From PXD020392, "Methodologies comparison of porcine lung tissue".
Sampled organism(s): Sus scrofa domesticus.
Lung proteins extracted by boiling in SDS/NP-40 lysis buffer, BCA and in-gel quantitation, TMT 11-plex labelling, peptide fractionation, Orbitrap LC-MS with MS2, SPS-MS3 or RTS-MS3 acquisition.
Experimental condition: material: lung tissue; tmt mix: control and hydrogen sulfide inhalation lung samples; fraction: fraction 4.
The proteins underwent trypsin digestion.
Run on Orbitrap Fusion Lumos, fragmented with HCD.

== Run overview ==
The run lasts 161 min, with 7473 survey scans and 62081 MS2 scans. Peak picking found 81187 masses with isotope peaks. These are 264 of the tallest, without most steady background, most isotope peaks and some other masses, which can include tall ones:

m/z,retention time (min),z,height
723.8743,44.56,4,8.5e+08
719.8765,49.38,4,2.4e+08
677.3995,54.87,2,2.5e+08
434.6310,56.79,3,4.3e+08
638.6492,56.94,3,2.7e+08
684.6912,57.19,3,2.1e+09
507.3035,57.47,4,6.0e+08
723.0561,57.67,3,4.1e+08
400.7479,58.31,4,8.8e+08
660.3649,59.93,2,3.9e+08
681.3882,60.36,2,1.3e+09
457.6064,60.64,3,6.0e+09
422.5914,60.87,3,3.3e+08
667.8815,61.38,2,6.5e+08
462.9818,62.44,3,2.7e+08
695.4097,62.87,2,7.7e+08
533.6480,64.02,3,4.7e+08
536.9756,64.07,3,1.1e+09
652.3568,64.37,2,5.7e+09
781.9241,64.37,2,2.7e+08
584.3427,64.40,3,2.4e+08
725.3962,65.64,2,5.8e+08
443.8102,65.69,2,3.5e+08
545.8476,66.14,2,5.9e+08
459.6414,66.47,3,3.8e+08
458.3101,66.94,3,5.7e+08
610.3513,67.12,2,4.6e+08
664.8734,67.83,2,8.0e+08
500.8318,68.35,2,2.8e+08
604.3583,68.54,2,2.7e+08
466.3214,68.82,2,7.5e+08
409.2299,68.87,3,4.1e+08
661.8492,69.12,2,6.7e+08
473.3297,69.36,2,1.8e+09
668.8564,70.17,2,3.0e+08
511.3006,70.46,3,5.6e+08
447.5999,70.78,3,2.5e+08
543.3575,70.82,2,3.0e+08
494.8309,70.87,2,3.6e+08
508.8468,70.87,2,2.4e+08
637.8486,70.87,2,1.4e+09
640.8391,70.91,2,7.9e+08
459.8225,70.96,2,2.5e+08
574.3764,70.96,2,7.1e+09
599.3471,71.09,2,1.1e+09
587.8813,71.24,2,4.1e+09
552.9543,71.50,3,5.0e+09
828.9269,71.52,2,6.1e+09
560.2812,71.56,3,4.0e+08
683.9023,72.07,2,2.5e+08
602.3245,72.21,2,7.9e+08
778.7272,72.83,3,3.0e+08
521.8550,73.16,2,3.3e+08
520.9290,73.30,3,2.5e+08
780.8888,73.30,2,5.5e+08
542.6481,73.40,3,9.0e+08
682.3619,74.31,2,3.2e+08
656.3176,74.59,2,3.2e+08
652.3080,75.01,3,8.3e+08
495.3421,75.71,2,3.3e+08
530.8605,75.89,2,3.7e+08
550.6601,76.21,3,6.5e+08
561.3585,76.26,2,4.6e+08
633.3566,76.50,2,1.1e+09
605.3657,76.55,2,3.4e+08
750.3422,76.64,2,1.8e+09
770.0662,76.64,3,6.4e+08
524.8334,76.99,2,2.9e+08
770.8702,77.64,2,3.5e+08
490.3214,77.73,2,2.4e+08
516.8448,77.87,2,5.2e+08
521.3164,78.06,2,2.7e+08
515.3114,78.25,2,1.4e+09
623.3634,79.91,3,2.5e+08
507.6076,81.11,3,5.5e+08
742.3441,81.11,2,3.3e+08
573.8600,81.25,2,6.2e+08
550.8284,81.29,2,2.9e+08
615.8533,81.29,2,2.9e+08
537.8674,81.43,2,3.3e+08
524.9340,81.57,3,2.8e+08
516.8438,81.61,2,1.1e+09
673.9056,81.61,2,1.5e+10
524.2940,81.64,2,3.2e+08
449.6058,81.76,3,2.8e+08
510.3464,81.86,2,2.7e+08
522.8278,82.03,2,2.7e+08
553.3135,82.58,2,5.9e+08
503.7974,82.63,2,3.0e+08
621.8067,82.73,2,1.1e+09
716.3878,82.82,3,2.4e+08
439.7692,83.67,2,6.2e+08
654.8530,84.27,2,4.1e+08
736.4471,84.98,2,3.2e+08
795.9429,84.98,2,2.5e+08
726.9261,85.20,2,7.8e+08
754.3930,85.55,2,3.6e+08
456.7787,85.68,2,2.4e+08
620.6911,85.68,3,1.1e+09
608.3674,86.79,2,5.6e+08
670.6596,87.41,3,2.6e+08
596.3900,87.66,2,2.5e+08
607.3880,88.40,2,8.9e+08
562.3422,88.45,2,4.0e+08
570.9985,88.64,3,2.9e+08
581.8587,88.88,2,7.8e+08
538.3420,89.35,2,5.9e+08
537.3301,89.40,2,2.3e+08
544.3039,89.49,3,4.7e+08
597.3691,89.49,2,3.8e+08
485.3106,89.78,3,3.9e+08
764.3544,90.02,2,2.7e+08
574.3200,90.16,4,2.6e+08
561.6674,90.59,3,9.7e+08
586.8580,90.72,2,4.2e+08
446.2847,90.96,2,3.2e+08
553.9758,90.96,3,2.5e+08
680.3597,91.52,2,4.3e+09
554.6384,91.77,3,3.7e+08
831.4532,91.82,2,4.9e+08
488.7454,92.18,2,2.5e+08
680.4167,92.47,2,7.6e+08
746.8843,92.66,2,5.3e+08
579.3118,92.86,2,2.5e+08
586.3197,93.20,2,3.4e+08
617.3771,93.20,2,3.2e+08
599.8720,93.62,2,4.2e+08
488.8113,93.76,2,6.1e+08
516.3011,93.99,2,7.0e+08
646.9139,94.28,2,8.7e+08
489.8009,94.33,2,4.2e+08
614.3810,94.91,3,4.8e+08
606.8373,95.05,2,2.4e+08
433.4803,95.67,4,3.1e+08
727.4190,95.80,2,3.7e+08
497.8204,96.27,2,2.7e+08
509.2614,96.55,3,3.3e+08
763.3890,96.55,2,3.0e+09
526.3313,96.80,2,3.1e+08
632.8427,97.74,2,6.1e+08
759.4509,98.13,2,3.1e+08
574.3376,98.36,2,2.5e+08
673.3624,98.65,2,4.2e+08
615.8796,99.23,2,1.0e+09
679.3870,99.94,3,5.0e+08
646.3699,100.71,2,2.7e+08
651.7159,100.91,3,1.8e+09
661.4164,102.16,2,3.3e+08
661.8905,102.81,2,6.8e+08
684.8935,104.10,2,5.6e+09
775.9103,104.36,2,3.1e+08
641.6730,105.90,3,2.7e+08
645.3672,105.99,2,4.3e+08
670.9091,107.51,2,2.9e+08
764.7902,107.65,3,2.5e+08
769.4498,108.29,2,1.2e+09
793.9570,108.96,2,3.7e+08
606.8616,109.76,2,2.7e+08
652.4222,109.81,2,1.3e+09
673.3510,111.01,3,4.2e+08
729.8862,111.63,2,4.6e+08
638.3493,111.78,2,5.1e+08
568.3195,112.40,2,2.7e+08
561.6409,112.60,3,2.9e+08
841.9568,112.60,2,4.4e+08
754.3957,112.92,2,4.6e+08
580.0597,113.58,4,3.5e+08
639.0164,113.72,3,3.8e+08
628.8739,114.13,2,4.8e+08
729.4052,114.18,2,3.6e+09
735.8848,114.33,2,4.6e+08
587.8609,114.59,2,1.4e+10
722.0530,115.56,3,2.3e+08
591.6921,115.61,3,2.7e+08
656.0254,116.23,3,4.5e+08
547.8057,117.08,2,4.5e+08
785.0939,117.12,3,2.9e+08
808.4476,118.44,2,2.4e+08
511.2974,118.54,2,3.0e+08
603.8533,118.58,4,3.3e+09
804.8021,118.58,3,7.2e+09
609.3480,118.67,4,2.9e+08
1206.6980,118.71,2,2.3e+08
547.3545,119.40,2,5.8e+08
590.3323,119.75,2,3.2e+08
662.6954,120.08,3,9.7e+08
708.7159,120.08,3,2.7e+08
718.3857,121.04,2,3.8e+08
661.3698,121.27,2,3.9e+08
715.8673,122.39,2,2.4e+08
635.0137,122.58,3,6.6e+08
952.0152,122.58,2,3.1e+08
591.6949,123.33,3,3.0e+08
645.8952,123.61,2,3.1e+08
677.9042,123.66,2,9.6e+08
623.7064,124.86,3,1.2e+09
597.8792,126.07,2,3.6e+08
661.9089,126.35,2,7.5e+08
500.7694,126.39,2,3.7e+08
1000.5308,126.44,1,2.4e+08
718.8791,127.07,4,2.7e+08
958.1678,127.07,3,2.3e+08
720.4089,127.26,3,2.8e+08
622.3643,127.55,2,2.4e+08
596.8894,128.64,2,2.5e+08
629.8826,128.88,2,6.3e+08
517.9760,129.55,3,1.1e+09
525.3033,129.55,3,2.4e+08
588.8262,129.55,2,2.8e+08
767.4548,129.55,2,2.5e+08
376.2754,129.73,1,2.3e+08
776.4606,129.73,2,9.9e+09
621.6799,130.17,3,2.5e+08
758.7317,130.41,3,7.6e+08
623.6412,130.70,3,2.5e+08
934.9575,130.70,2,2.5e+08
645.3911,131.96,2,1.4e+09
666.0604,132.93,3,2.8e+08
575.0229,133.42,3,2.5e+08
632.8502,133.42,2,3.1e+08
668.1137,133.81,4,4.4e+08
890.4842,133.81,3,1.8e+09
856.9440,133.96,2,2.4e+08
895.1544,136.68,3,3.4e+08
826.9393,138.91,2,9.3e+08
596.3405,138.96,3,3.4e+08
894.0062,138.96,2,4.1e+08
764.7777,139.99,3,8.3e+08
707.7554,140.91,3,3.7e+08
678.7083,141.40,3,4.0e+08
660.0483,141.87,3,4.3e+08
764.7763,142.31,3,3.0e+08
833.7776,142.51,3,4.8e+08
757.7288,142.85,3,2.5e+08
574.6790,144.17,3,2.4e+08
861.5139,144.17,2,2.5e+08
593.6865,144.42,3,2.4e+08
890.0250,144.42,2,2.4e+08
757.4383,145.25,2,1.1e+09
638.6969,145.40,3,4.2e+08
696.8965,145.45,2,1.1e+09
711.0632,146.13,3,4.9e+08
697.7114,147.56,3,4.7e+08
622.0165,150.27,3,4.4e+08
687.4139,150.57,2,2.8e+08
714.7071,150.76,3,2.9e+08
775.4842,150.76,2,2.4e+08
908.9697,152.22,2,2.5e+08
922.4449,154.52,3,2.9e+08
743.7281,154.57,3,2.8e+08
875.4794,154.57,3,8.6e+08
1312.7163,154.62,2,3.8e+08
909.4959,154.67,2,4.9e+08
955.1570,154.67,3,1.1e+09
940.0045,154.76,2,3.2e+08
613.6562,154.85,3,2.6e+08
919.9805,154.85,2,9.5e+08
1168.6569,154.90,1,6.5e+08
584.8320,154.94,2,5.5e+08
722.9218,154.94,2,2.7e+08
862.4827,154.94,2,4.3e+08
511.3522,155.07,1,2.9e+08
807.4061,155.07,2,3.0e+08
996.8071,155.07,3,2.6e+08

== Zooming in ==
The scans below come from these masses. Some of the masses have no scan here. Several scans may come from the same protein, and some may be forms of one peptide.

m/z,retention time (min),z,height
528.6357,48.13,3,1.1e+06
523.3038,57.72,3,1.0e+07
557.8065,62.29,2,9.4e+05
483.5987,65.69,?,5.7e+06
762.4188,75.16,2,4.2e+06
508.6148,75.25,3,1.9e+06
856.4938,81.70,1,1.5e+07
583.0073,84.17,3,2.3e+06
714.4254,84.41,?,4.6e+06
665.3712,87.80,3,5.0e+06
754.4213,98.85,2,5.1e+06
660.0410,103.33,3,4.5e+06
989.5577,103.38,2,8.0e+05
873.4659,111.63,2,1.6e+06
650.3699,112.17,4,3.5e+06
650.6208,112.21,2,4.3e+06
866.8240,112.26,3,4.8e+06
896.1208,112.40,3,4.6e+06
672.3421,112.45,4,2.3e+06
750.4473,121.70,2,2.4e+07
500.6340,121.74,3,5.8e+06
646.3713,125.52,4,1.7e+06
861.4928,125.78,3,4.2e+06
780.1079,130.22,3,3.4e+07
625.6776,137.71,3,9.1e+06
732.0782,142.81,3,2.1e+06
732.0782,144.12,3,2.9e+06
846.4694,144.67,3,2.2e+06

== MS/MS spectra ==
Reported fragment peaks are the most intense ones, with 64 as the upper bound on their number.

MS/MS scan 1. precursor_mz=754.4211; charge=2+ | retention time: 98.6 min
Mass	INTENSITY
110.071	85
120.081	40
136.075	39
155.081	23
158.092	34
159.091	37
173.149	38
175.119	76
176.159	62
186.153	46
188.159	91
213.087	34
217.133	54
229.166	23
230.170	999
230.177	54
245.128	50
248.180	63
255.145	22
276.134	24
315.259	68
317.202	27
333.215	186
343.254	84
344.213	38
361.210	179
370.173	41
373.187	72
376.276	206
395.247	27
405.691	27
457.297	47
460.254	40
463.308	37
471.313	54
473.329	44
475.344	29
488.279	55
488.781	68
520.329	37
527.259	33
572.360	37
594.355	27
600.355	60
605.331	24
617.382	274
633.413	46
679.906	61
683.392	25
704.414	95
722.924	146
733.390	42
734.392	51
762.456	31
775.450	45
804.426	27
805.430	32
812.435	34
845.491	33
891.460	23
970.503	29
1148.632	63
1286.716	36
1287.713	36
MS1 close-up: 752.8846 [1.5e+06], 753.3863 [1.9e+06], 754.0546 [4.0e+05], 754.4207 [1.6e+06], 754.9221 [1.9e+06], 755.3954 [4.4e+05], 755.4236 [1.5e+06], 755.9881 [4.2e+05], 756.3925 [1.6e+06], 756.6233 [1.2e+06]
What each peak is: 376.276 y1+ +K(+229.16), 463.308 y2+ +S, 520.329 y3+ +G, 617.382 y4+ +P, 704.414 y5+ +S, 775.450 y6+ +A, 361.210 b1+ +(+229.16)-M, 605.331 b3+ +PF, 733.390 b4+ +Q, 804.426 b5+ +A, 891.460 b6+ +S, 600.355 y4-NH3+, 970.503 b7-H2O+, 333.215 a1+, 373.187 PFQ internal, 120.081 Imm-F, 230.170 whole tag
ID: (+229.16)-MPFQASPGSK(+229.16) (prob. 0.99)
Source protein: Methyl-CpG-binding protein 2 (A0A480QHX0)

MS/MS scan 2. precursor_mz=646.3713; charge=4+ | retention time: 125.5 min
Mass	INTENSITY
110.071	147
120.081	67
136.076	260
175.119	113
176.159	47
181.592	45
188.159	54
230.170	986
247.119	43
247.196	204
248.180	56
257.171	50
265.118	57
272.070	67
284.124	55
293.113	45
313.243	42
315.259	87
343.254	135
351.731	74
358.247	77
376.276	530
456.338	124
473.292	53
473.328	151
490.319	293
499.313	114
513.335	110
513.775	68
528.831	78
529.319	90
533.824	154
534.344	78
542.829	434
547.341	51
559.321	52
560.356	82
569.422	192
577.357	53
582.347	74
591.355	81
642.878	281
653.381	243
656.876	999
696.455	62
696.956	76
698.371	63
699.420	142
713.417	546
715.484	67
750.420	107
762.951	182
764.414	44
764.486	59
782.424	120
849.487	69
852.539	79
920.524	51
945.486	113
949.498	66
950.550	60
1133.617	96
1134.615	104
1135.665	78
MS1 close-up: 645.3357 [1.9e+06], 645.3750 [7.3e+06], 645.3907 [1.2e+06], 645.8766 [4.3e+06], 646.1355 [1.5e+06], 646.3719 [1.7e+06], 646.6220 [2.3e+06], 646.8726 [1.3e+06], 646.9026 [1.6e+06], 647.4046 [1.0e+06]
What each peak is: 376.276 y1+ +K(+229.16), 490.319 y2+ +N, 653.381 y3+ +Y, 782.424 y4+ +E, 945.486 y5+ +Y, 715.484 b2+ +(+229.16)-QK(+229.16), 358.247 b2++, 499.313 b5++ +PGQ, 542.829 b6++ +S, 591.355 b7++ +P, 656.876 b8++ +M, 713.417 b9++ +L, 762.951 b10++ +V, 473.292 y2-NH3+, 764.414 y4-H2O+, 852.539 b4-NH3+, 533.824 b6-H2O++, 582.347 b7-H2O++, 265.118 YE-CO internal, 293.113 YE internal, 136.076 Imm-Y, 230.170 whole tag
ID: (+229.16)-QK(+229.16)PGQSPMLVIYEYNK(+229.16) (prob. 0.99)
Source protein: Ig-like domain-containing protein (A0A8D0K5I5)

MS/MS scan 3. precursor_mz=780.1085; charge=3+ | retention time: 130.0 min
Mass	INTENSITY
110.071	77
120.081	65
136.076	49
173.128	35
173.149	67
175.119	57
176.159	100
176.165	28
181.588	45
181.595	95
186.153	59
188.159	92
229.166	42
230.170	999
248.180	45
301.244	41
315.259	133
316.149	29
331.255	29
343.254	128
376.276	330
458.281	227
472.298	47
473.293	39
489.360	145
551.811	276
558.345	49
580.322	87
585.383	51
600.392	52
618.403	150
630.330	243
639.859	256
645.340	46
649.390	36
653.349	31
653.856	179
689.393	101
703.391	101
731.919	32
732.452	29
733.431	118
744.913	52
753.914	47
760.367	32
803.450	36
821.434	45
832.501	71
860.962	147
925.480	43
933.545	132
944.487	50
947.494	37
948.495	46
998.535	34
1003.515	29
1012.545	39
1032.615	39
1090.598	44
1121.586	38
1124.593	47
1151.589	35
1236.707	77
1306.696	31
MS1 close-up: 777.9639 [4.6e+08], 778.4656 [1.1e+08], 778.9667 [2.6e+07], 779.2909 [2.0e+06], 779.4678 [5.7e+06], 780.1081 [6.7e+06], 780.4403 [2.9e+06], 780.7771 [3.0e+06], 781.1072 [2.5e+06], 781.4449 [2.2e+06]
What each peak is: 376.276 y1+ +K(+229.16), 489.360 y2+ +L, 618.403 y3+ +E, 733.431 y4+ +D, 832.501 y5+ +V, 933.545 y6+ +T, 1032.615 y7+ +V, 1236.707 y9+ +GF, 998.535 y14++, 343.254 b1+ +(+229.16)-I, 458.281 b2+ +D, 630.330 b4+ +GD, 551.811 b6++ +K(+229.16)D, 580.322 b7++ +G, 1306.696 b8+ +F, 653.856 b8++, 703.391 b9++ +V, 753.914 b10++ +T, 803.450 b11++ +V, 860.962 b12++ +D, 925.480 b13++ +E, 600.392 y3-H2O+, 645.340 b8-NH3++, 744.913 b10-H2O++, 315.259 a1+, 316.149 TVD internal, 473.293 DK(+229.16) internal, 120.081 Imm-F, 230.170 whole tag
ID: (+229.16)-IDGDK(+229.16)DGFVTVDELK(+229.16) (prob. 0.99)
Source protein: Calumenin (CALU, A0A8D1ZIL3)

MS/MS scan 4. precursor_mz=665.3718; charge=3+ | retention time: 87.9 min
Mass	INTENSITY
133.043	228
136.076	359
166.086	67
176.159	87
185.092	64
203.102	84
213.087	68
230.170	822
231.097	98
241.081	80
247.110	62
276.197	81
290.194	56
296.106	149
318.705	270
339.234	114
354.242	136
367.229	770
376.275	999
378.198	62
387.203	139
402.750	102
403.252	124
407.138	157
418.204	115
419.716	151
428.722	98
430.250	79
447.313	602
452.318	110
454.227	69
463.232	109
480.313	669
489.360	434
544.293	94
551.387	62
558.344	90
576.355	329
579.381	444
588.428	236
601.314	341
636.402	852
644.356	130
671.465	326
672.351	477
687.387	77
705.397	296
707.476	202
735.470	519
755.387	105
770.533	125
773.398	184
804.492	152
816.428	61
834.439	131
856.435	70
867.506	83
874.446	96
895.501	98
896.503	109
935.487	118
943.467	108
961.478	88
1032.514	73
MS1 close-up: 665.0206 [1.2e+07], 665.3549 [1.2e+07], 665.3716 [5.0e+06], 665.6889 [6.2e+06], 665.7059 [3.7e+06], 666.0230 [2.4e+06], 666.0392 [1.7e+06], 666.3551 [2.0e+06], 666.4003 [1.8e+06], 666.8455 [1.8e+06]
What each peak is: 376.275 y1+ +K(+229.16), 489.360 y2+ +I, 588.428 y3+ +V, 735.470 y4+ +M(+15.99), 430.250 b2+ +(+229.16)-AE, 544.293 b4+ +GG, 601.314 b5+ +G, 672.351 b6+ +A, 773.398 b7+ +T, 874.446 b8+ +T, 961.478 b9+ +S, 1032.514 b10+ +A, 671.465 y4-CH4SO+, 770.533 y5-CH4SO+, 755.387 b7-H2O+, 856.435 b8-H2O+, 943.467 b9-H2O+, 644.356 a6+, 230.170 whole tag
ID: (+229.16)-AEGGGATTSAQVM(+15.99)VIK(+229.16) (prob. 0.99)
Source protein: Methyl-CpG-binding protein 2 (A0A480QHX0)
Likely interfering peptide: (+229.16)-HLVGVC(+57.02)YTEEEAK(+229.16) [z=3] - 447.313 y2+, 480.313 b2+, 576.355 y3+, 579.381 b3+, 636.402 b4+, 705.397 y4+, 834.439 y5+, 895.501 b6+, 935.487 y6+

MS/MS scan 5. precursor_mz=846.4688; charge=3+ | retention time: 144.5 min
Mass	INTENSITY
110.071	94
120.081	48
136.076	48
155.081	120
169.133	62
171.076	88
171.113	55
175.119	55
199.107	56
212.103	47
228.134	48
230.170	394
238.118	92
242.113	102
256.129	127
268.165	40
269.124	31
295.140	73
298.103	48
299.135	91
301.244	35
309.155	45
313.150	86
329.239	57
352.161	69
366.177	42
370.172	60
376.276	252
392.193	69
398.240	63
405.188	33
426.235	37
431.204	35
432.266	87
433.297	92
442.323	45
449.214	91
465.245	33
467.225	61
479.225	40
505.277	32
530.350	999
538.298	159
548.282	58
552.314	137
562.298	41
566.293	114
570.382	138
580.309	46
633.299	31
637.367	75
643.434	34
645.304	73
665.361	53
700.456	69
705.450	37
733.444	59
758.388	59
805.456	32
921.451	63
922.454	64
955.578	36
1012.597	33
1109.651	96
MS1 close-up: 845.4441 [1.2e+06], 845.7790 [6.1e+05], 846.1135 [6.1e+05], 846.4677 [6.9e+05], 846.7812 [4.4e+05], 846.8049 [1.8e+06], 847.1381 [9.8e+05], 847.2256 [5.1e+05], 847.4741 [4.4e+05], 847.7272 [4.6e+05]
What each peak is: 376.276 y1+ +K(+229.16), 433.297 y2+ +G, 530.350 y3+ +P, 643.434 y4+ +I, 700.456 y5+ +G, 955.578 y8+ +PGT, 1012.597 y9+ +G, 1109.651 y10+ +P, 171.076 b2+ +(+42.01)-AG, 242.113 b3+ +A, 299.135 b4+ +G, 479.225 b6-H2O+, 633.299 b8-H2O+, 212.103 GGP internal, 238.118 GPT-H2O internal, 256.129 GPT internal, 268.165 PGL internal, 309.155 PGPG internal, 313.150 PGTG internal, 370.172 PGTGG internal, 426.235 PGTGI internal, 467.225 PGTGGP internal, 230.170 whole tag
ID: (+42.01)-AGAGPTPGLPGTGGPVVPGPGTGIPGK(+229.16) (prob. 0.90)
Source protein: RNA-binding protein 42 (RBM42, A0A8D0SKE5)

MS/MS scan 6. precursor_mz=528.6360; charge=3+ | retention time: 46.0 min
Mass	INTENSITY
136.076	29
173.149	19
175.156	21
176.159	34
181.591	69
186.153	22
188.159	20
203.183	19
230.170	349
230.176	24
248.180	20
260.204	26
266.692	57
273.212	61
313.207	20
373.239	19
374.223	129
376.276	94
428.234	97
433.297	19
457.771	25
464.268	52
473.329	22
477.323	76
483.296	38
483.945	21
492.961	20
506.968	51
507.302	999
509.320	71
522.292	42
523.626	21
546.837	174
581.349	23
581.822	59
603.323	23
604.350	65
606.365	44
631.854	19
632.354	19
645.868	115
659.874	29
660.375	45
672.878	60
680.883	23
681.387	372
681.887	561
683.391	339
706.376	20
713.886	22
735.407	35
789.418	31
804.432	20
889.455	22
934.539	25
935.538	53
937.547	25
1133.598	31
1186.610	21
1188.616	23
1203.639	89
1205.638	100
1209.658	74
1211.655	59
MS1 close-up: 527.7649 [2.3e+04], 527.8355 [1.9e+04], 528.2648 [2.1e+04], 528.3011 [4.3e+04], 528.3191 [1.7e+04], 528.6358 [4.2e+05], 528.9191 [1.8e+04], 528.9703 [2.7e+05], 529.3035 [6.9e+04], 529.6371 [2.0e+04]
What each peak is: 376.276 y1+ +K(+229.16), 477.323 y2+ +T, 606.365 y3+ +E, 735.407 y4+ +E, 546.837 y5++ +K(+229.16), 604.350 y6++ +D, 428.234 b2-CH4SO+, 507.302 prec-CH4SO+++, 230.170 whole tag
ID: (+229.16)-M(+15.99)DK(+229.16)EETK(+229.16) (prob. 0.90)
Source protein: Calumenin (CALU, A0A8D1ZIL3)

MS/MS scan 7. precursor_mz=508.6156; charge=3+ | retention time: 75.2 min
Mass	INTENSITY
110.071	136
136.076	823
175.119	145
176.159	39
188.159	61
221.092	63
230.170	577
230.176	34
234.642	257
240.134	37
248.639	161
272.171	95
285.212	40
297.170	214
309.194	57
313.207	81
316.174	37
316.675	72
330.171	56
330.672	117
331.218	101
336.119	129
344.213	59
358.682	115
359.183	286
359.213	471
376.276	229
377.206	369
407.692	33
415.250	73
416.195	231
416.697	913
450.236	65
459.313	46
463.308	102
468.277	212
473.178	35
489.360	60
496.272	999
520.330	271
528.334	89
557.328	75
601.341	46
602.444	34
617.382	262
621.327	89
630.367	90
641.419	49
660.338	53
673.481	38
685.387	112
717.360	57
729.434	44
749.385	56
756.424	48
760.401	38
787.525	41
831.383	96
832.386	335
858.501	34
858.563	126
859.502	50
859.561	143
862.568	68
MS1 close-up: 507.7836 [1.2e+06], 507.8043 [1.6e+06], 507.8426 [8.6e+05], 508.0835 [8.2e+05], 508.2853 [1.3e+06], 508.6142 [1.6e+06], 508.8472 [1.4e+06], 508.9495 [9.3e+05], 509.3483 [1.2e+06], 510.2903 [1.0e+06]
Relative to scan 1, the neutral mass is about 16.00 Da heavier. The peaks in common include that scan's y1+, y2+, y3+ and y4+. Shifted by that mass: that scan's b1+ to 377.206, b3+ to 621.327, b4+ to 749.385.
What each peak is: 376.276 y1+ +K(+229.16), 463.308 y2+ +S, 520.330 y3+ +G, 617.382 y4+ +P, 309.194 y4++, 377.206 b1+ +(+229.16)-M(+15.99), 621.327 b3+ +PF, 749.385 b4+ +Q, 557.328 b3-CH4SO+, 685.387 b4-CH4SO+, 756.424 b5-CH4SO+, 230.170 whole tag
ID: (+229.16)-M(+15.99)PFQASPGSK(+229.16) (prob. 0.90)
Source protein: Methyl-CpG-binding protein 2 (A0A480QHX0)

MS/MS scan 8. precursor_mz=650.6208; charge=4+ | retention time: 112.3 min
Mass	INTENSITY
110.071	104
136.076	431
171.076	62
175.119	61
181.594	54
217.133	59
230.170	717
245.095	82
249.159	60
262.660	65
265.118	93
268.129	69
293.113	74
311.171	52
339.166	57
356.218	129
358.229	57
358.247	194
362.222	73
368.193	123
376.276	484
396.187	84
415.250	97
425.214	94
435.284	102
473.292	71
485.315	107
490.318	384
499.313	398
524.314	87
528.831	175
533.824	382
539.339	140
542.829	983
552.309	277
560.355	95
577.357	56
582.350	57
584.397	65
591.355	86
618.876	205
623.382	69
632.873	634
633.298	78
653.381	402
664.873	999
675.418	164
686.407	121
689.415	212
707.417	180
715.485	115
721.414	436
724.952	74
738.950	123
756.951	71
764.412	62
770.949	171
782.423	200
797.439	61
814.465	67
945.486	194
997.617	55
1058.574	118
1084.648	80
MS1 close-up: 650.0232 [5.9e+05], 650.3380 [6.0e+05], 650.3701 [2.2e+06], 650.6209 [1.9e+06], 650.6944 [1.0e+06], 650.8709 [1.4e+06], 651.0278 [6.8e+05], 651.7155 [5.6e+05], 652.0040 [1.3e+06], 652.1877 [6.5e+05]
What each peak is: 376.276 y1+ +K(+229.16), 490.318 y2+ +N, 653.381 y3+ +Y, 782.423 y4+ +E, 945.486 y5+ +Y, 1058.574 y6+ +I, 358.229 b1+ +(+229.16)-Q, 715.485 b2+ +K(+229.16), 358.247 b2++, 435.284 b4++ +PG, 997.617 b5+ +Q, 499.313 b5++, 1084.648 b6+ +S, 542.829 b6++, 591.355 b7++ +P, 664.873 b8++ +M(+15.99), 721.414 b9++ +L, 770.949 b10++ +V, 473.292 y2-NH3+, 764.412 y4-H2O+, 533.824 b6-H2O++, 582.350 b7-H2O++, 245.095 PM(+15.99) internal, 265.118 YE-CO internal, 293.113 YE internal, 136.076 Imm-Y, 230.170 whole tag
ID: (+229.16)-QK(+229.16)PGQSPM(+15.99)LVIYEYNK(+229.16) selected as M+1 (prob. 0.95) or (+229.16)-QK(+229.16)PGQSP(+15.99)MLVIYEYNK(+229.16) selected as M+1 (prob. 0.05)
The fragments leave the site open.
Source protein: Ig-like domain-containing protein (A0A8D0K5I5)

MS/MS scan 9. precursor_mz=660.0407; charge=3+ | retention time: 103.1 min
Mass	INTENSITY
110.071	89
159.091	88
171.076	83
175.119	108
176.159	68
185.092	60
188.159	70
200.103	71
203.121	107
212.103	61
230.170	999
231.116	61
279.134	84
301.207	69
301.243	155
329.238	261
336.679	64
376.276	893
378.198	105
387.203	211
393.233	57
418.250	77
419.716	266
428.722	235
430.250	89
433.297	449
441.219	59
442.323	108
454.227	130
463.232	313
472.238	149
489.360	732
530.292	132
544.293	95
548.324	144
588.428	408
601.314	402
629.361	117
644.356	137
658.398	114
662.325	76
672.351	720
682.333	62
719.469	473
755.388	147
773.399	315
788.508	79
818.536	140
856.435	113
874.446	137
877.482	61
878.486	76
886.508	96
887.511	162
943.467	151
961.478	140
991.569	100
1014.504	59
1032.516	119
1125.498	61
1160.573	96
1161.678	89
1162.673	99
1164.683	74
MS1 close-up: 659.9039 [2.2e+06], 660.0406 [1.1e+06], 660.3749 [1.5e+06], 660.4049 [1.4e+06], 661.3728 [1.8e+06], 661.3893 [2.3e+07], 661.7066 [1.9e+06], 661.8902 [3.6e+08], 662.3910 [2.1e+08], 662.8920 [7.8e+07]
Against scan 4, this peptide measures about 15.99 Da lighter. The peaks in common include scan 4's b6+, b7+, b8+, b9+, b10+, y1+, y2+ and y3+. Shifted by that mass: that scan's y4+ to 719.469.
What each peak is: 376.276 y1+ +K(+229.16), 489.360 y2+ +I, 588.428 y3+ +V, 719.469 y4+ +M, 818.536 y5+ +V, 301.207 b1+ +(+229.16)-A, 430.250 b2+ +E, 544.293 b4+ +GG, 601.314 b5+ +G, 672.351 b6+ +A, 773.399 b7+ +T, 874.446 b8+ +T, 961.478 b9+ +S, 1032.516 b10+ +A, 1160.573 b11+ +Q, 755.388 b7-H2O+, 856.435 b8-H2O+, 943.467 b9-H2O+, 1014.504 b10-H2O+, 644.356 a6+, 200.103 AQ internal, 203.121 VM-CO internal, 231.116 VM internal, 230.170 whole tag
ID: (+229.16)-AEGGGATTSAQVMVIK(+229.16) (prob. 0.99)
Source protein: Methyl-CpG-binding protein 2 (A0A480QHX0)

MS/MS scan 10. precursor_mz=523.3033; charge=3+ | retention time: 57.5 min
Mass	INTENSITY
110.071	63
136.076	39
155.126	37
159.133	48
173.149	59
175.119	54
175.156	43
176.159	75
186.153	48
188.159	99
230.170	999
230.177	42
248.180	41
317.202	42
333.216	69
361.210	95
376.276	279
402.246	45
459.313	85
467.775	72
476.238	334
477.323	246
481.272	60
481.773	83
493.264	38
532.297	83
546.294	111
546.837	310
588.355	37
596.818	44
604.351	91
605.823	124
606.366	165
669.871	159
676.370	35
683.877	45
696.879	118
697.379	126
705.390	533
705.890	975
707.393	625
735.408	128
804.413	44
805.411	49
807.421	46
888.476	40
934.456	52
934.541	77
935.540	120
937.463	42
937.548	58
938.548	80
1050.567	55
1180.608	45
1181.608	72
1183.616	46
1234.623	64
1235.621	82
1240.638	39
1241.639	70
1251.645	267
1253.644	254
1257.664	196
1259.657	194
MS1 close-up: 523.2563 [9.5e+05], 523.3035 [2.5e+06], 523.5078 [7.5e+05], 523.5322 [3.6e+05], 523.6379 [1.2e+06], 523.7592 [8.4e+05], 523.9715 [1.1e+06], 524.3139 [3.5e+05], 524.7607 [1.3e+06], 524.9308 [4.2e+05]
Compared with scan 6, this peptide measures about 16.00 Da lighter. Recurring here: scan 6's y1+, y2+, y3+, y4+, y5++ and y6++.
What each peak is: 376.276 y1+ +K(+229.16), 477.323 y2+ +T, 606.366 y3+ +E, 735.408 y4+ +E, 546.837 y5++ +K(+229.16), 604.351 y6++ +D, 361.210 b1+ +(+229.16)-M, 476.238 b2+ +D, 481.773 b4++ +K(+229.16)E, 546.294 b5++ +E, 596.818 b6++ +T, 459.313 y2-H2O+, 588.355 y3-H2O+, 333.216 a1+, 230.170 whole tag
ID: (+229.16)-MDK(+229.16)EETK(+229.16) (prob. 0.99)
Source protein: Calumenin (CALU, A0A8D1ZIL3)

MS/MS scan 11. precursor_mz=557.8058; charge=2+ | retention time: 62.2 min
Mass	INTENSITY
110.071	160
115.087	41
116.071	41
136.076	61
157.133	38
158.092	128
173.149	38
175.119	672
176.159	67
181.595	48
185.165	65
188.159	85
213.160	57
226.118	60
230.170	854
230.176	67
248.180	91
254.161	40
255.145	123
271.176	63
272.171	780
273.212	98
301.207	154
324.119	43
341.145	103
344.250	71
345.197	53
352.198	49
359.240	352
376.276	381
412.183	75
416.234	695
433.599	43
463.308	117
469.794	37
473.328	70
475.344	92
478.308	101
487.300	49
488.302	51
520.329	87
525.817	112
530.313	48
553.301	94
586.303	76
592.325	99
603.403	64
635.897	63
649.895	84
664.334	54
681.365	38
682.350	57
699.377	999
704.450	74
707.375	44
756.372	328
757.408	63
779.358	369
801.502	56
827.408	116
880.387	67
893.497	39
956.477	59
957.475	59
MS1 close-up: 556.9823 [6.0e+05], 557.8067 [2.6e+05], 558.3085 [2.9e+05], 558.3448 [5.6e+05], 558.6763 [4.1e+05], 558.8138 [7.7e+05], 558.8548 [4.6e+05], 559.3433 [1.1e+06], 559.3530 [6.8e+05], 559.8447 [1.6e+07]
What each peak is: 175.119 y1+ +R, 359.240 y3+ +AL, 699.377 y6+ +PQD, 301.207 b1+ +(+229.16)-A, 416.234 b2+ +D, 756.372 b5+ +PQD, 827.408 b6+ +A, 158.092 y1-NH3+, 271.176 y2-NH3+, 681.365 y6-H2O+, 682.350 y6-NH3+, 273.212 a1+, 341.145 DPQ internal, 412.183 PQDA internal, 230.170 whole tag
ID: (+229.16)-ADPQDALR (prob. 0.99)
Source protein: Geranylgeranyl transferase type-2 subunit alpha (RABGGTA, A5A779)

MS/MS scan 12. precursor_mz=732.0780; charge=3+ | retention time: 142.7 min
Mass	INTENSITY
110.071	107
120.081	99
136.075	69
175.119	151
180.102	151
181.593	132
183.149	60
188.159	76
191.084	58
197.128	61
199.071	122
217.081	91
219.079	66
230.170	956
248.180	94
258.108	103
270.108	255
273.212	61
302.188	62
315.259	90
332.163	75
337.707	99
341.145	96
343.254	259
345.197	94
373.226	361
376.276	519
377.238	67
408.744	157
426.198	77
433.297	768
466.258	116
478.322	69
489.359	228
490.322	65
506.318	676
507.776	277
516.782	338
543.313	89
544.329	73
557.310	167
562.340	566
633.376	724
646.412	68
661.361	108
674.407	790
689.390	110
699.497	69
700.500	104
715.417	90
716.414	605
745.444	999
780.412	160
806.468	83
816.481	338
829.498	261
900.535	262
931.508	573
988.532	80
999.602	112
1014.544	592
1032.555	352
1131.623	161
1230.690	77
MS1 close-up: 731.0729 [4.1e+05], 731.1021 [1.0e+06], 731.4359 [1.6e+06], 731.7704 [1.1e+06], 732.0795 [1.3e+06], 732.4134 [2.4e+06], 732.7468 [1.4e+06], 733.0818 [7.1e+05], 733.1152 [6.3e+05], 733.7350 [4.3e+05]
What each peak is: 376.276 y1+ +K(+229.16), 433.297 y2+ +G, 562.340 y3+ +E, 633.376 y4+ +A, 780.412 y5+ +M(+15.99), 343.254 b1+ +(+229.16)-L, 506.318 b2+ +Y, 674.407 b4+ +PA, 745.444 b5+ +A, 816.481 b6+ +A, 931.508 b7+ +D, 1032.555 b8+ +T, 1131.623 b9+ +V, 1230.690 b10+ +V, 544.329 y3-H2O+, 716.414 y5-CH4SO+, 829.498 y6-CH4SO+, 900.535 y7-CH4SO+, 999.602 y8-CH4SO+, 1014.544 b8-H2O+, 315.259 a1+, 478.322 a2+, 646.412 a4+, 191.084 M(+15.99)A-CO internal, 199.071 DT-H2O internal, 217.081 DT internal, 219.079 M(+15.99)A internal, 258.108 AAD internal, 332.163 YPA internal, 426.198 PAAAD internal, 136.075 Imm-Y, 230.170 whole tag
ID: (+229.16)-LYPAAADTVVAIM(+15.99)AEGK(+229.16) (prob. 0.99)
Source protein: Malignant T-cell-amplified sequence (A0A8D0PD46)

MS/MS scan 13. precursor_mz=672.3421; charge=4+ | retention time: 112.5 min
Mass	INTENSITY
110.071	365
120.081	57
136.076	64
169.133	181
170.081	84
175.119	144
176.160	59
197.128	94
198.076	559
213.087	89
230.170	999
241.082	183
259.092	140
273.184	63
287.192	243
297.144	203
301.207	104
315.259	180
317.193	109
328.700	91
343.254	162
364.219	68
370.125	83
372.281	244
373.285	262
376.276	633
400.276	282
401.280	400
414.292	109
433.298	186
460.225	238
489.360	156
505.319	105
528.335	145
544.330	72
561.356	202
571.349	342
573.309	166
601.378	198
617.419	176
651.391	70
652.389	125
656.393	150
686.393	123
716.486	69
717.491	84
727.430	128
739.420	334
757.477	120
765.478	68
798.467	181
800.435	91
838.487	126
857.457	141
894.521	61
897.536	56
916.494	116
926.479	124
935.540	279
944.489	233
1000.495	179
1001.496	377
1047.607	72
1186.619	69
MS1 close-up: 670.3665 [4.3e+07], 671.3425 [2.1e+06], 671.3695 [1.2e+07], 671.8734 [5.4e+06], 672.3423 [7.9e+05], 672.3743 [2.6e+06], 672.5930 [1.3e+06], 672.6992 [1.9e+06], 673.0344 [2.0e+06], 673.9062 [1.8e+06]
What each peak is: 376.276 y1+ +K(+229.16), 433.298 y2+ +G, 561.356 y3+ +Q, 757.477 y5+ +PV, 301.207 b1+ +(+229.16)-A, 414.292 b2+ +L, 528.335 b3+ +N, 656.393 b4+ +Q, 727.430 b5+ +A, 798.467 b6+ +A, 897.536 b7+ +V, 544.330 y3-NH3+, 230.170 whole tag
ID: (+229.16)-ALNQAAVEEEEEEEEPVQGK(+229.16) (prob. 0.99)
Source protein: RRP12-like protein (RRP12, A0A0B8RT92)

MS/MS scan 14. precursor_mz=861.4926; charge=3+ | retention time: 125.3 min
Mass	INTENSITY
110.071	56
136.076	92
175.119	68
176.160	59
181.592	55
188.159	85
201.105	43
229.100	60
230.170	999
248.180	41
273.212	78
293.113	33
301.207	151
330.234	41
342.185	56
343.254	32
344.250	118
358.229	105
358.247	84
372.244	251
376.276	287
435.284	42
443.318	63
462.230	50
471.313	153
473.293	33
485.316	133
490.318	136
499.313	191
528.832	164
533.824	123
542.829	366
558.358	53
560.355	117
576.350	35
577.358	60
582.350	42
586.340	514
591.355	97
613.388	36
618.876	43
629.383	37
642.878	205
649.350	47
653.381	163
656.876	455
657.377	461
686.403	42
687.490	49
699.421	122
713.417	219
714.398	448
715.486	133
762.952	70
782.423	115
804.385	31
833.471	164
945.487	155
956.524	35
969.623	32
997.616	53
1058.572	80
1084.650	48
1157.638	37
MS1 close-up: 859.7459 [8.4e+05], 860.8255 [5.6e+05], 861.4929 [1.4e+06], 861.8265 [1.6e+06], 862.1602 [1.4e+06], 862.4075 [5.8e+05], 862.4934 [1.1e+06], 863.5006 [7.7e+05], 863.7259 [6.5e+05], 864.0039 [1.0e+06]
Same neutral mass as scan 2, at another charge and at about the same time. Shared peaks include scan 2's b8++, b9++, b10++, y1+, y2+, y3+, y4+ and y5+.
What each peak is: 376.276 y1+ +K(+229.16), 490.318 y2+ +N, 653.381 y3+ +Y, 782.423 y4+ +E, 945.487 y5+ +Y, 1058.572 y6+ +I, 1157.638 y7+ +V, 358.229 b1+ +(+229.16)-Q, 715.486 b2+ +K(+229.16), 358.247 b2++, 435.284 b4++ +PG, 997.616 b5+ +Q, 499.313 b5++, 1084.650 b6+ +S, 542.829 b6++, 591.355 b7++ +P, 656.876 b8++ +M, 713.417 b9++ +L, 762.952 b10++ +V, 473.293 y2-NH3+, 533.824 b6-H2O++, 582.350 b7-H2O++, 330.234 a1+, 687.490 a2+, 969.623 a5+, 342.185 PML internal, 136.076 Imm-Y, 230.170 whole tag, 657.377 b8++ M+1
ID: (+229.16)-QK(+229.16)PGQSPMLVIYEYNK(+229.16) (prob. 0.99)
Source protein: Ig-like domain-containing protein (A0A8D0K5I5)

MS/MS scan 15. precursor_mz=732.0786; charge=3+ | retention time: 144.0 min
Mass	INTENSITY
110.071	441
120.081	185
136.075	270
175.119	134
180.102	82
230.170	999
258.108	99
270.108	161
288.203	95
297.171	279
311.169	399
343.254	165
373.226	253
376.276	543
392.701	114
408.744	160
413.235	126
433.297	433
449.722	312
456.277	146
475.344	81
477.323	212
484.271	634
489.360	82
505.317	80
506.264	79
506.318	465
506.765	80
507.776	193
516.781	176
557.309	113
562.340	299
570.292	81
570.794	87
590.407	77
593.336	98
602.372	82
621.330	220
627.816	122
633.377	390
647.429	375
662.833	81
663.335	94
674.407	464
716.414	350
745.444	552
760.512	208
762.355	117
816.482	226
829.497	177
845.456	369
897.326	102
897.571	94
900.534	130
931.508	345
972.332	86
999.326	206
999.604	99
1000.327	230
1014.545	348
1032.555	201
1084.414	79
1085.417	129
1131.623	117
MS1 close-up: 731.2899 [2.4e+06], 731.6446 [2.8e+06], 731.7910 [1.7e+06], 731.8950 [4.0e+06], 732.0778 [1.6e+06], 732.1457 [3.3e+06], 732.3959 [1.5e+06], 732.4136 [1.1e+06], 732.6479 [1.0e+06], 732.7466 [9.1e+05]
Same precursor as scan 12. The peaks in common include that scan's b6+, b7+, b8+, b9+, y1+, y2+, y3+ and y4+.
What each peak is: 376.276 y1+ +K(+229.16), 433.297 y2+ +G, 562.340 y3+ +E, 633.377 y4+ +A, 343.254 b1+ +(+229.16)-L, 506.318 b2+ +Y, 674.407 b4+ +PA, 745.444 b5+ +A, 816.482 b6+ +A, 931.508 b7+ +D, 1032.555 b8+ +T, 1131.623 b9+ +V, 716.414 y5-CH4SO+, 829.497 y6-CH4SO+, 900.534 y7-CH4SO+, 999.604 y8-CH4SO+, 1014.545 b8-H2O+, 258.108 AAD internal, 311.169 PAAA internal, 136.075 Imm-Y, 230.170 whole tag
ID: (+229.16)-LYPAAADTVVAIM(+15.99)AEGK(+229.16) (prob. 0.99)
Source protein: Malignant T-cell-amplified sequence (A0A8D0PD46)

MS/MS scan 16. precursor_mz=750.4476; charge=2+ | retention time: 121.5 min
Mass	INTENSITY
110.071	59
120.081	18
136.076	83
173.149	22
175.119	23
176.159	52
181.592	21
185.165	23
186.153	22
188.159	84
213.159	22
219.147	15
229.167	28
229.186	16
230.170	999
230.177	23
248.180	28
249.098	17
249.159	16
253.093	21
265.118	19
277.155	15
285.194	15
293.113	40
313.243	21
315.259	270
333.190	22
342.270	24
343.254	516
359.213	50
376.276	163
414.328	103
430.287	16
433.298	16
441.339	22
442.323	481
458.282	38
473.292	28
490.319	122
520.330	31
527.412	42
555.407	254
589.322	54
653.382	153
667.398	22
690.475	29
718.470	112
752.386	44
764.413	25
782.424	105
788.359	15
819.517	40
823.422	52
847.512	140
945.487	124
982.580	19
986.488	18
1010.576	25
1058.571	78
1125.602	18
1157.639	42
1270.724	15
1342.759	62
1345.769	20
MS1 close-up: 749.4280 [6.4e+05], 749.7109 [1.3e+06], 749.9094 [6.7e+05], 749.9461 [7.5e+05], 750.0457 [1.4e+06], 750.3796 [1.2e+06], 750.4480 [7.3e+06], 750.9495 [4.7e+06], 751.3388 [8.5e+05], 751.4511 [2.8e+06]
Compared with scan 14, the neutral mass is about 1082.58 Da lighter. Recurring here: that scan's y1+, y2+, y3+, y4+, y5+, y6+ and y7+.
What each peak is: 376.276 y1+ +K(+229.16), 490.319 y2+ +N, 653.382 y3+ +Y, 782.424 y4+ +E, 945.487 y5+ +Y, 1058.571 y6+ +I, 1157.639 y7+ +V, 343.254 b1+ +(+229.16)-L, 442.323 b2+ +V, 555.407 b3+ +I, 718.470 b4+ +Y, 847.512 b5+ +E, 1010.576 b6+ +Y, 473.292 y2-NH3+, 764.413 y4-H2O+, 315.259 a1+, 414.328 a2+, 527.412 a3+, 690.475 a4+, 819.517 a5+, 982.580 a6+, 185.165 VI-CO internal, 213.159 VI internal, 249.159 IY-CO internal, 265.118 YE-CO internal, 277.155 IY internal, 293.113 YE internal, 136.076 Imm-Y, 230.170 whole tag
ID: (+229.16)-LVIYEYNK(+229.16) (prob. 0.99)
Source protein: Ig-like domain-containing protein (A0A8D0K5I5)

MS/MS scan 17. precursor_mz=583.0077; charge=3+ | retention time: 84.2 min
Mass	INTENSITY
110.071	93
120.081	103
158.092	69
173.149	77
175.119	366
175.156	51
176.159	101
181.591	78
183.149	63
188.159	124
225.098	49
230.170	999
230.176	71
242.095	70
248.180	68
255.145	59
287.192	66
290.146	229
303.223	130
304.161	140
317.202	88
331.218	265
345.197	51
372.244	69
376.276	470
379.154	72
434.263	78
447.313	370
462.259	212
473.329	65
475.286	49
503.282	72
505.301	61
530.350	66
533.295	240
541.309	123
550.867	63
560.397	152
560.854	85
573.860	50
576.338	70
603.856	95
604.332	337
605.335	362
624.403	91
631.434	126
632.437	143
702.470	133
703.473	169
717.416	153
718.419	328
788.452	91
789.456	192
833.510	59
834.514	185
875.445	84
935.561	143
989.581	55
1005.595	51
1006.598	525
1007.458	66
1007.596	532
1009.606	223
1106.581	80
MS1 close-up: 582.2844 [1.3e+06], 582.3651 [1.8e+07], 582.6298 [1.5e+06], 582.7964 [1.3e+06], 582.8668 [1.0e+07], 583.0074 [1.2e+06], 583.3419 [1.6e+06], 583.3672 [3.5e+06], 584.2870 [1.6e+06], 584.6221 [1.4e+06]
What each peak is: 175.119 y1+ +R, 541.309 y5+, 1106.581 y10+, 372.244 b2+ +(+229.16)-AA, 603.856 b9++, 158.092 y1-NH3+, 255.145 y2-NH3+, 624.403 b4-NH3+, 230.170 whole tag
ID: (+229.16)-AALRPPLEEPATPR (prob. 0.60)
Source protein: RNA-binding protein 42 (RBM42, A0A8D0SKE5), if the peptide is right

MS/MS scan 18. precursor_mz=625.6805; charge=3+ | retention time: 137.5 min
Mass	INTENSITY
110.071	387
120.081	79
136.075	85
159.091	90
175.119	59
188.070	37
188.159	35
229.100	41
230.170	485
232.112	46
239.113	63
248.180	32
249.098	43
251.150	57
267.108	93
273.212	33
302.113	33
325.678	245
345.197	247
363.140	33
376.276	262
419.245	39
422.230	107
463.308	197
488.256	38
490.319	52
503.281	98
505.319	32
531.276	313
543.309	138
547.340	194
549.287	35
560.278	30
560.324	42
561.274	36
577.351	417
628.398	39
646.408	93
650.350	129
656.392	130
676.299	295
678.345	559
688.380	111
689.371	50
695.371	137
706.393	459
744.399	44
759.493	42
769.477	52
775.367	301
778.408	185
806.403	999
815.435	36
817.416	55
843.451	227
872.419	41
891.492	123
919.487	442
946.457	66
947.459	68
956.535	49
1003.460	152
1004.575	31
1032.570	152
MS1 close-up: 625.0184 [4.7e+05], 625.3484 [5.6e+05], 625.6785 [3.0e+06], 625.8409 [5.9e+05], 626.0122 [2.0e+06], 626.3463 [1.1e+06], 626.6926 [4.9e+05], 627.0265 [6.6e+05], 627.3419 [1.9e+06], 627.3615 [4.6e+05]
What each peak is: 376.276 y1+ +K(+229.16), 463.308 y2+ +S, 577.351 y3+ +N, 706.393 y4+ +E, 843.451 y5+ +H, 422.230 y5++, 956.535 y6+ +L, 345.197 b1+ +(+229.16)-D, 531.276 b2+ +W, 678.345 b3+ +F, 806.403 b4+ +Q, 919.487 b5+ +L, 1032.570 b6+ +L, 560.324 y3-NH3+, 688.380 y4-H2O+, 689.371 y4-NH3+, 503.281 a2+, 650.350 a3+, 778.408 a4+, 891.492 a5+, 1004.575 a6+, 239.113 HE-CO internal, 249.098 HE-H2O internal, 251.150 LH internal, 267.108 HE internal, 110.071 Imm-H, 120.081 Imm-F, 159.091 Imm-W, 230.170 whole tag
ID: (+229.16)-DWFQLLHENSK(+229.16) (prob. 0.90)
Source protein: Testican-2 (SPOCK2, A0A8D1ZH38)

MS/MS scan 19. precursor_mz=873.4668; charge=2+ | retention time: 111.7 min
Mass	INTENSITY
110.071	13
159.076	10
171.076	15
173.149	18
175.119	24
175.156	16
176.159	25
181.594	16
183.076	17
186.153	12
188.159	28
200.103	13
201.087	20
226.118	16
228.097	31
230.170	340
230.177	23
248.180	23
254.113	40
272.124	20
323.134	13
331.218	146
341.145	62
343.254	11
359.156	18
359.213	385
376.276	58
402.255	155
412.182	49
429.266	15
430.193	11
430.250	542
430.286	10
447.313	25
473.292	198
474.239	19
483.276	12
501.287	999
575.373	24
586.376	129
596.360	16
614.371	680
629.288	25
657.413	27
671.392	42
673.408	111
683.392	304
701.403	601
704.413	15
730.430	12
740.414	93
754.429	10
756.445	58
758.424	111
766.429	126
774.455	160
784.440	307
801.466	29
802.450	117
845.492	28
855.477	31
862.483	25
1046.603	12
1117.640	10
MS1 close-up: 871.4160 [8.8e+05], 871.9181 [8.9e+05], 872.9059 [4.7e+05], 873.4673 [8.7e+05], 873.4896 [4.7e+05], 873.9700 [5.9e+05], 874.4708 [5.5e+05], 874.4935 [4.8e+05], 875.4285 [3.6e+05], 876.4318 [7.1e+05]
What each peak is: 376.276 y1+ +K(+229.16), 447.313 y2+ +A, 575.373 y3+ +Q, 704.413 y4+ +E, 862.483 y6+ +SA, 1046.603 y8+ +AL, 1117.640 y9+ +A, 201.087 b2+ +(+42.01)-AS, 272.124 b3+ +A, 359.156 b4+ +S, 430.193 b5+ +A, 629.288 b7+ +QA, 430.286 y2-NH3+, 758.424 y5-NH3+, 183.076 b2-H2O+, 254.113 b3-H2O+, 341.145 b4-H2O+, 412.182 b5-H2O+, 230.170 whole tag
ID: (+42.01)-ASASAQAAALSAEQAK(+229.16) (prob. 0.90)
Source protein: Protein C10 (C5H12orf57, A0A4X1V0R3)

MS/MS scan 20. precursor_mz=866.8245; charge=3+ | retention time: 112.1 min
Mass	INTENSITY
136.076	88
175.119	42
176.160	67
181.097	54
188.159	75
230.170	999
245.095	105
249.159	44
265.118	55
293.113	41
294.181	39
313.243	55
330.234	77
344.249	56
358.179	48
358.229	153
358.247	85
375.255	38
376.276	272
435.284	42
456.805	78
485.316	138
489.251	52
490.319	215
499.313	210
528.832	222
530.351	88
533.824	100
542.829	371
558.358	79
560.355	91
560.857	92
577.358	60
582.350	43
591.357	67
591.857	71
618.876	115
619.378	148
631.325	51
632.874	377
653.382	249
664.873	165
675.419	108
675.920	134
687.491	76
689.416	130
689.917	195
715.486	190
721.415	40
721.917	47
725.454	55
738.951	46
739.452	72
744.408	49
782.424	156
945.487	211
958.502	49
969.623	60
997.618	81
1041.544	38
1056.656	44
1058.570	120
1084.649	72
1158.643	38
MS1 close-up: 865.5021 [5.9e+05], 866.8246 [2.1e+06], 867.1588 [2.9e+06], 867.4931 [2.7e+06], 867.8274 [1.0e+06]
Compared with scan 2, the neutral mass is about 16.00 Da heavier. Recurring here: that scan's b5++, b6++, b7++, y1+, y2+, y3+, y4+ and y5+. Moved by the same mass, divided by the ion's charge: that scan's b8++ to 664.873, b9++ to 721.415.
What each peak is: 376.276 y1+ +K(+229.16), 490.319 y2+ +N, 653.382 y3+ +Y, 782.424 y4+ +E, 945.487 y5+ +Y, 1058.570 y6+ +I, 358.229 b1+ +(+229.16)-Q, 715.486 b2+ +K(+229.16), 358.247 b2++, 435.284 b4++ +PG, 997.618 b5+ +Q, 499.313 b5++, 1084.649 b6+ +S, 542.829 b6++, 591.357 b7++ +P, 664.873 b8++ +M(+15.99), 721.415 b9++ +L, 1041.544 y6-NH3+, 533.824 b6-H2O++, 582.350 b7-H2O++, 330.234 a1+, 687.491 a2+, 969.623 a5+, 1056.656 a6+, 245.095 PM(+15.99) internal, 265.118 YE-CO internal, 293.113 YE internal, 358.179 PM(+15.99)L internal, 136.076 Imm-Y, 230.170 whole tag, 591.857 b7++ M+1, 721.917 b9++ M+1
ID: (+229.16)-QK(+229.16)PGQSPM(+15.99)LVIYEYNK(+229.16) (prob. 0.99)
Source protein: Ig-like domain-containing protein (A0A8D0K5I5)

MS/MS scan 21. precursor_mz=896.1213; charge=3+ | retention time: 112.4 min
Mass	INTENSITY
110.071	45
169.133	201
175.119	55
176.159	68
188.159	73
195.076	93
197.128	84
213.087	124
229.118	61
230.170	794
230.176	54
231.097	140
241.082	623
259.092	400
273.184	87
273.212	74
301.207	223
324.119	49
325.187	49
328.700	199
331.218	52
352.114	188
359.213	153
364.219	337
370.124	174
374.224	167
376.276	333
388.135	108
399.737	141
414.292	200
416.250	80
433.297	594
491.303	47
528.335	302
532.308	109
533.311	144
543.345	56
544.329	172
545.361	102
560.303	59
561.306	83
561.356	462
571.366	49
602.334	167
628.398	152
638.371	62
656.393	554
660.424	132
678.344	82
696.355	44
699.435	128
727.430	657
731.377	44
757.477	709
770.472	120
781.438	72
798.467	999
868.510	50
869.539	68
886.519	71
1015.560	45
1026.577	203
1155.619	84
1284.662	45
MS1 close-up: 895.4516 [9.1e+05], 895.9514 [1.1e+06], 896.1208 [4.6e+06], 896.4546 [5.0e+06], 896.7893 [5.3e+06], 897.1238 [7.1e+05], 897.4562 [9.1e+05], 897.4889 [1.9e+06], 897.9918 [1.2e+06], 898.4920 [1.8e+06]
Same neutral mass as scan 13, in a different charge state and at about the same time. The peaks in common include scan 13's b3+, b4+, b5+, b6+, y1+, y2+, y3+ and y5+.
What each peak is: 376.276 y1+ +K(+229.16), 433.297 y2+ +G, 561.356 y3+ +Q, 660.424 y4+ +V, 757.477 y5+ +P, 886.519 y6+ +E, 1015.560 y7+ +E, 301.207 b1+ +(+229.16)-A, 414.292 b2+ +L, 528.335 b3+ +N, 656.393 b4+ +Q, 727.430 b5+ +A, 798.467 b6+ +A, 1026.577 b8+ +VE, 1155.619 b9+ +E, 1284.662 b10+ +E, 543.345 y3-H2O+, 544.329 y3-NH3+, 868.510 y6-H2O+, 781.438 b6-NH3+, 273.212 a1+, 628.398 a4+, 699.435 a5+, 770.472 a6+, 169.133 PV-CO internal, 197.128 PV internal, 229.118 VE internal, 231.097 EE-CO internal, 241.082 EE-H2O internal, 259.092 EE internal, 325.187 PVQ internal, 370.124 EEE-H2O internal, 388.135 EEE internal, 230.170 whole tag
ID: (+229.16)-ALNQAAVEEEEEEEEPVQGK(+229.16) (prob. 0.99)
Source protein: RRP12-like protein (RRP12, A0A0B8RT92)

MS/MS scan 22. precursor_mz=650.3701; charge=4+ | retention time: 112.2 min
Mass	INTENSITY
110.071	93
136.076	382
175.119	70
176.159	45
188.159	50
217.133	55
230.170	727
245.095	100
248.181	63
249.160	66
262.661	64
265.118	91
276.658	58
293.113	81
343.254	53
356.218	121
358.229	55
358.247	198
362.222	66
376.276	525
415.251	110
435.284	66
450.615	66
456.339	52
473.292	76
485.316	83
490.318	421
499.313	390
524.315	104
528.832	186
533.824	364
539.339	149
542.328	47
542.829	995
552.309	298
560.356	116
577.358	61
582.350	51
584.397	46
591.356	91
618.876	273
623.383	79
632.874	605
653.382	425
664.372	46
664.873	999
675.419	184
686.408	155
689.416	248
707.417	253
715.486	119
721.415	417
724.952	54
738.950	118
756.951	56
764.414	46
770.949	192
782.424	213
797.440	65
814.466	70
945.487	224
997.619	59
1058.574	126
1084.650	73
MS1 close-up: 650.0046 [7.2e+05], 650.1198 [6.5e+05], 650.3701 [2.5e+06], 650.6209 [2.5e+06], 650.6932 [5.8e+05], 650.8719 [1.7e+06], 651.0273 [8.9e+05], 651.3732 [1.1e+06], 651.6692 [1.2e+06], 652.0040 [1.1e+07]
The same neutral mass as scan 20, in a different charge state and at about the same time. Shared peaks include that scan's b8++, b9++, y1+, y2+, y3+, y4+, y5+ and y6+.
What each peak is: 376.276 y1+ +K(+229.16), 490.318 y2+ +N, 653.382 y3+ +Y, 782.424 y4+ +E, 945.487 y5+ +Y, 1058.574 y6+ +I, 358.229 b1+ +(+229.16)-Q, 715.486 b2+ +K(+229.16), 358.247 b2++, 435.284 b4++ +PG, 997.619 b5+ +Q, 499.313 b5++, 1084.650 b6+ +S, 542.829 b6++, 591.356 b7++ +P, 664.873 b8++ +M(+15.99), 721.415 b9++ +L, 770.949 b10++ +V, 473.292 y2-NH3+, 764.414 y4-H2O+, 533.824 b6-H2O++, 582.350 b7-H2O++, 245.095 PM(+15.99) internal, 265.118 YE-CO internal, 293.113 YE internal, 136.076 Imm-Y, 230.170 whole tag
ID: (+229.16)-QK(+229.16)PGQSPM(+15.99)LVIYEYNK(+229.16) (prob. 0.99)
Source protein: Ig-like domain-containing protein (A0A8D0K5I5)

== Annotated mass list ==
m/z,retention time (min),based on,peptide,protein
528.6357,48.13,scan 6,(+229.16)-M(+15.99)DK(+229.16)EETK(+229.16),CALU
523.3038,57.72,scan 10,(+229.16)-MDK(+229.16)EETK(+229.16),CALU
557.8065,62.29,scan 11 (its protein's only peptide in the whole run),(+229.16)-ADPQDALR,RABGGTA (rests on one peptide)
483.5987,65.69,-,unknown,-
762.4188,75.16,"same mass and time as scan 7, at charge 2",(+229.16)-M(+15.99)PFQASPGSK(+229.16),Methyl-CpG-binding protein 2 (A0A480QHX0)
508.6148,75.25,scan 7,(+229.16)-M(+15.99)PFQASPGSK(+229.16),Methyl-CpG-binding protein 2 (A0A480QHX0)
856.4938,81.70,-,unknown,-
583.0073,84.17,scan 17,(+229.16)-AALRPPLEEPATPR (uncertain),"RBM42, if the peptide is right"
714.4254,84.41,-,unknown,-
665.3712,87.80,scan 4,(+229.16)-AEGGGATTSAQVM(+15.99)VIK(+229.16),Methyl-CpG-binding protein 2 (A0A480QHX0)
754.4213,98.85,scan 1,(+229.16)-MPFQASPGSK(+229.16),Methyl-CpG-binding protein 2 (A0A480QHX0)
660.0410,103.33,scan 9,(+229.16)-AEGGGATTSAQVMVIK(+229.16),Methyl-CpG-binding protein 2 (A0A480QHX0)
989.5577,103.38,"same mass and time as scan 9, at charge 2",(+229.16)-AEGGGATTSAQVMVIK(+229.16),Methyl-CpG-binding protein 2 (A0A480QHX0)
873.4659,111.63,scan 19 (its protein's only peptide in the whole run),(+42.01)-ASASAQAAALSAEQAK(+229.16),C5H12orf57 (rests on one peptide)
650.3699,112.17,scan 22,(+229.16)-QK(+229.16)PGQSPM(+15.99)LVIYEYNK(+229.16),Ig-like domain-containing protein (A0A8D0K5I5)
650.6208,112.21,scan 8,(+229.16)-QK(+229.16)PGQSPM(+15.99)LVIYEYNK(+229.16) selected as M+1 (site uncertain),Ig-like domain-containing protein (A0A8D0K5I5)
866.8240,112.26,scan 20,(+229.16)-QK(+229.16)PGQSPM(+15.99)LVIYEYNK(+229.16),Ig-like domain-containing protein (A0A8D0K5I5)
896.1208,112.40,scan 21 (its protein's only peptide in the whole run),(+229.16)-ALNQAAVEEEEEEEEPVQGK(+229.16),RRP12 (rests on one peptide)
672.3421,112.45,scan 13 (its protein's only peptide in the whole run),(+229.16)-ALNQAAVEEEEEEEEPVQGK(+229.16),RRP12 (rests on one peptide)
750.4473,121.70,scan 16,(+229.16)-LVIYEYNK(+229.16),Ig-like domain-containing protein (A0A8D0K5I5)
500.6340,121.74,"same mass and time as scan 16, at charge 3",(+229.16)-LVIYEYNK(+229.16),Ig-like domain-containing protein (A0A8D0K5I5)
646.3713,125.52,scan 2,(+229.16)-QK(+229.16)PGQSPMLVIYEYNK(+229.16),Ig-like domain-containing protein (A0A8D0K5I5)
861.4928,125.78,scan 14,(+229.16)-QK(+229.16)PGQSPMLVIYEYNK(+229.16),Ig-like domain-containing protein (A0A8D0K5I5)
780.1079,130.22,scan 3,(+229.16)-IDGDK(+229.16)DGFVTVDELK(+229.16),CALU
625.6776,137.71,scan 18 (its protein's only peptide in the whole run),(+229.16)-DWFQLLHENSK(+229.16),SPOCK2 (rests on one peptide)
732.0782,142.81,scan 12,(+229.16)-LYPAAADTVVAIM(+15.99)AEGK(+229.16),Malignant T-cell-amplified sequence (A0A8D0PD46)
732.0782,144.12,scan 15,(+229.16)-LYPAAADTVVAIM(+15.99)AEGK(+229.16),Malignant T-cell-amplified sequence (A0A8D0PD46)
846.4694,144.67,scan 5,(+42.01)-AGAGPTPGLPGTGGPVVPGPGTGIPGK(+229.16),RBM42

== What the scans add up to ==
- Scans 1, 4, 7 and 9: 2 peptides of Methyl-CpG-binding protein 2 (A0A480QHX0). These scans cover residues 236-261 of its 491 residues.
- Scans 2, 8, 14, 16, 20 and 22: 2 peptides of Ig-like domain-containing protein (A0A8D0K5I5). These scans cover residues 84-99 of its 207 residues.
- Scans 3, 6 and 10: 2 peptides of Calumenin (CALU, A0A8D1ZIL3). These scans cover residues 80-94 and 310-316 of its 376 residues.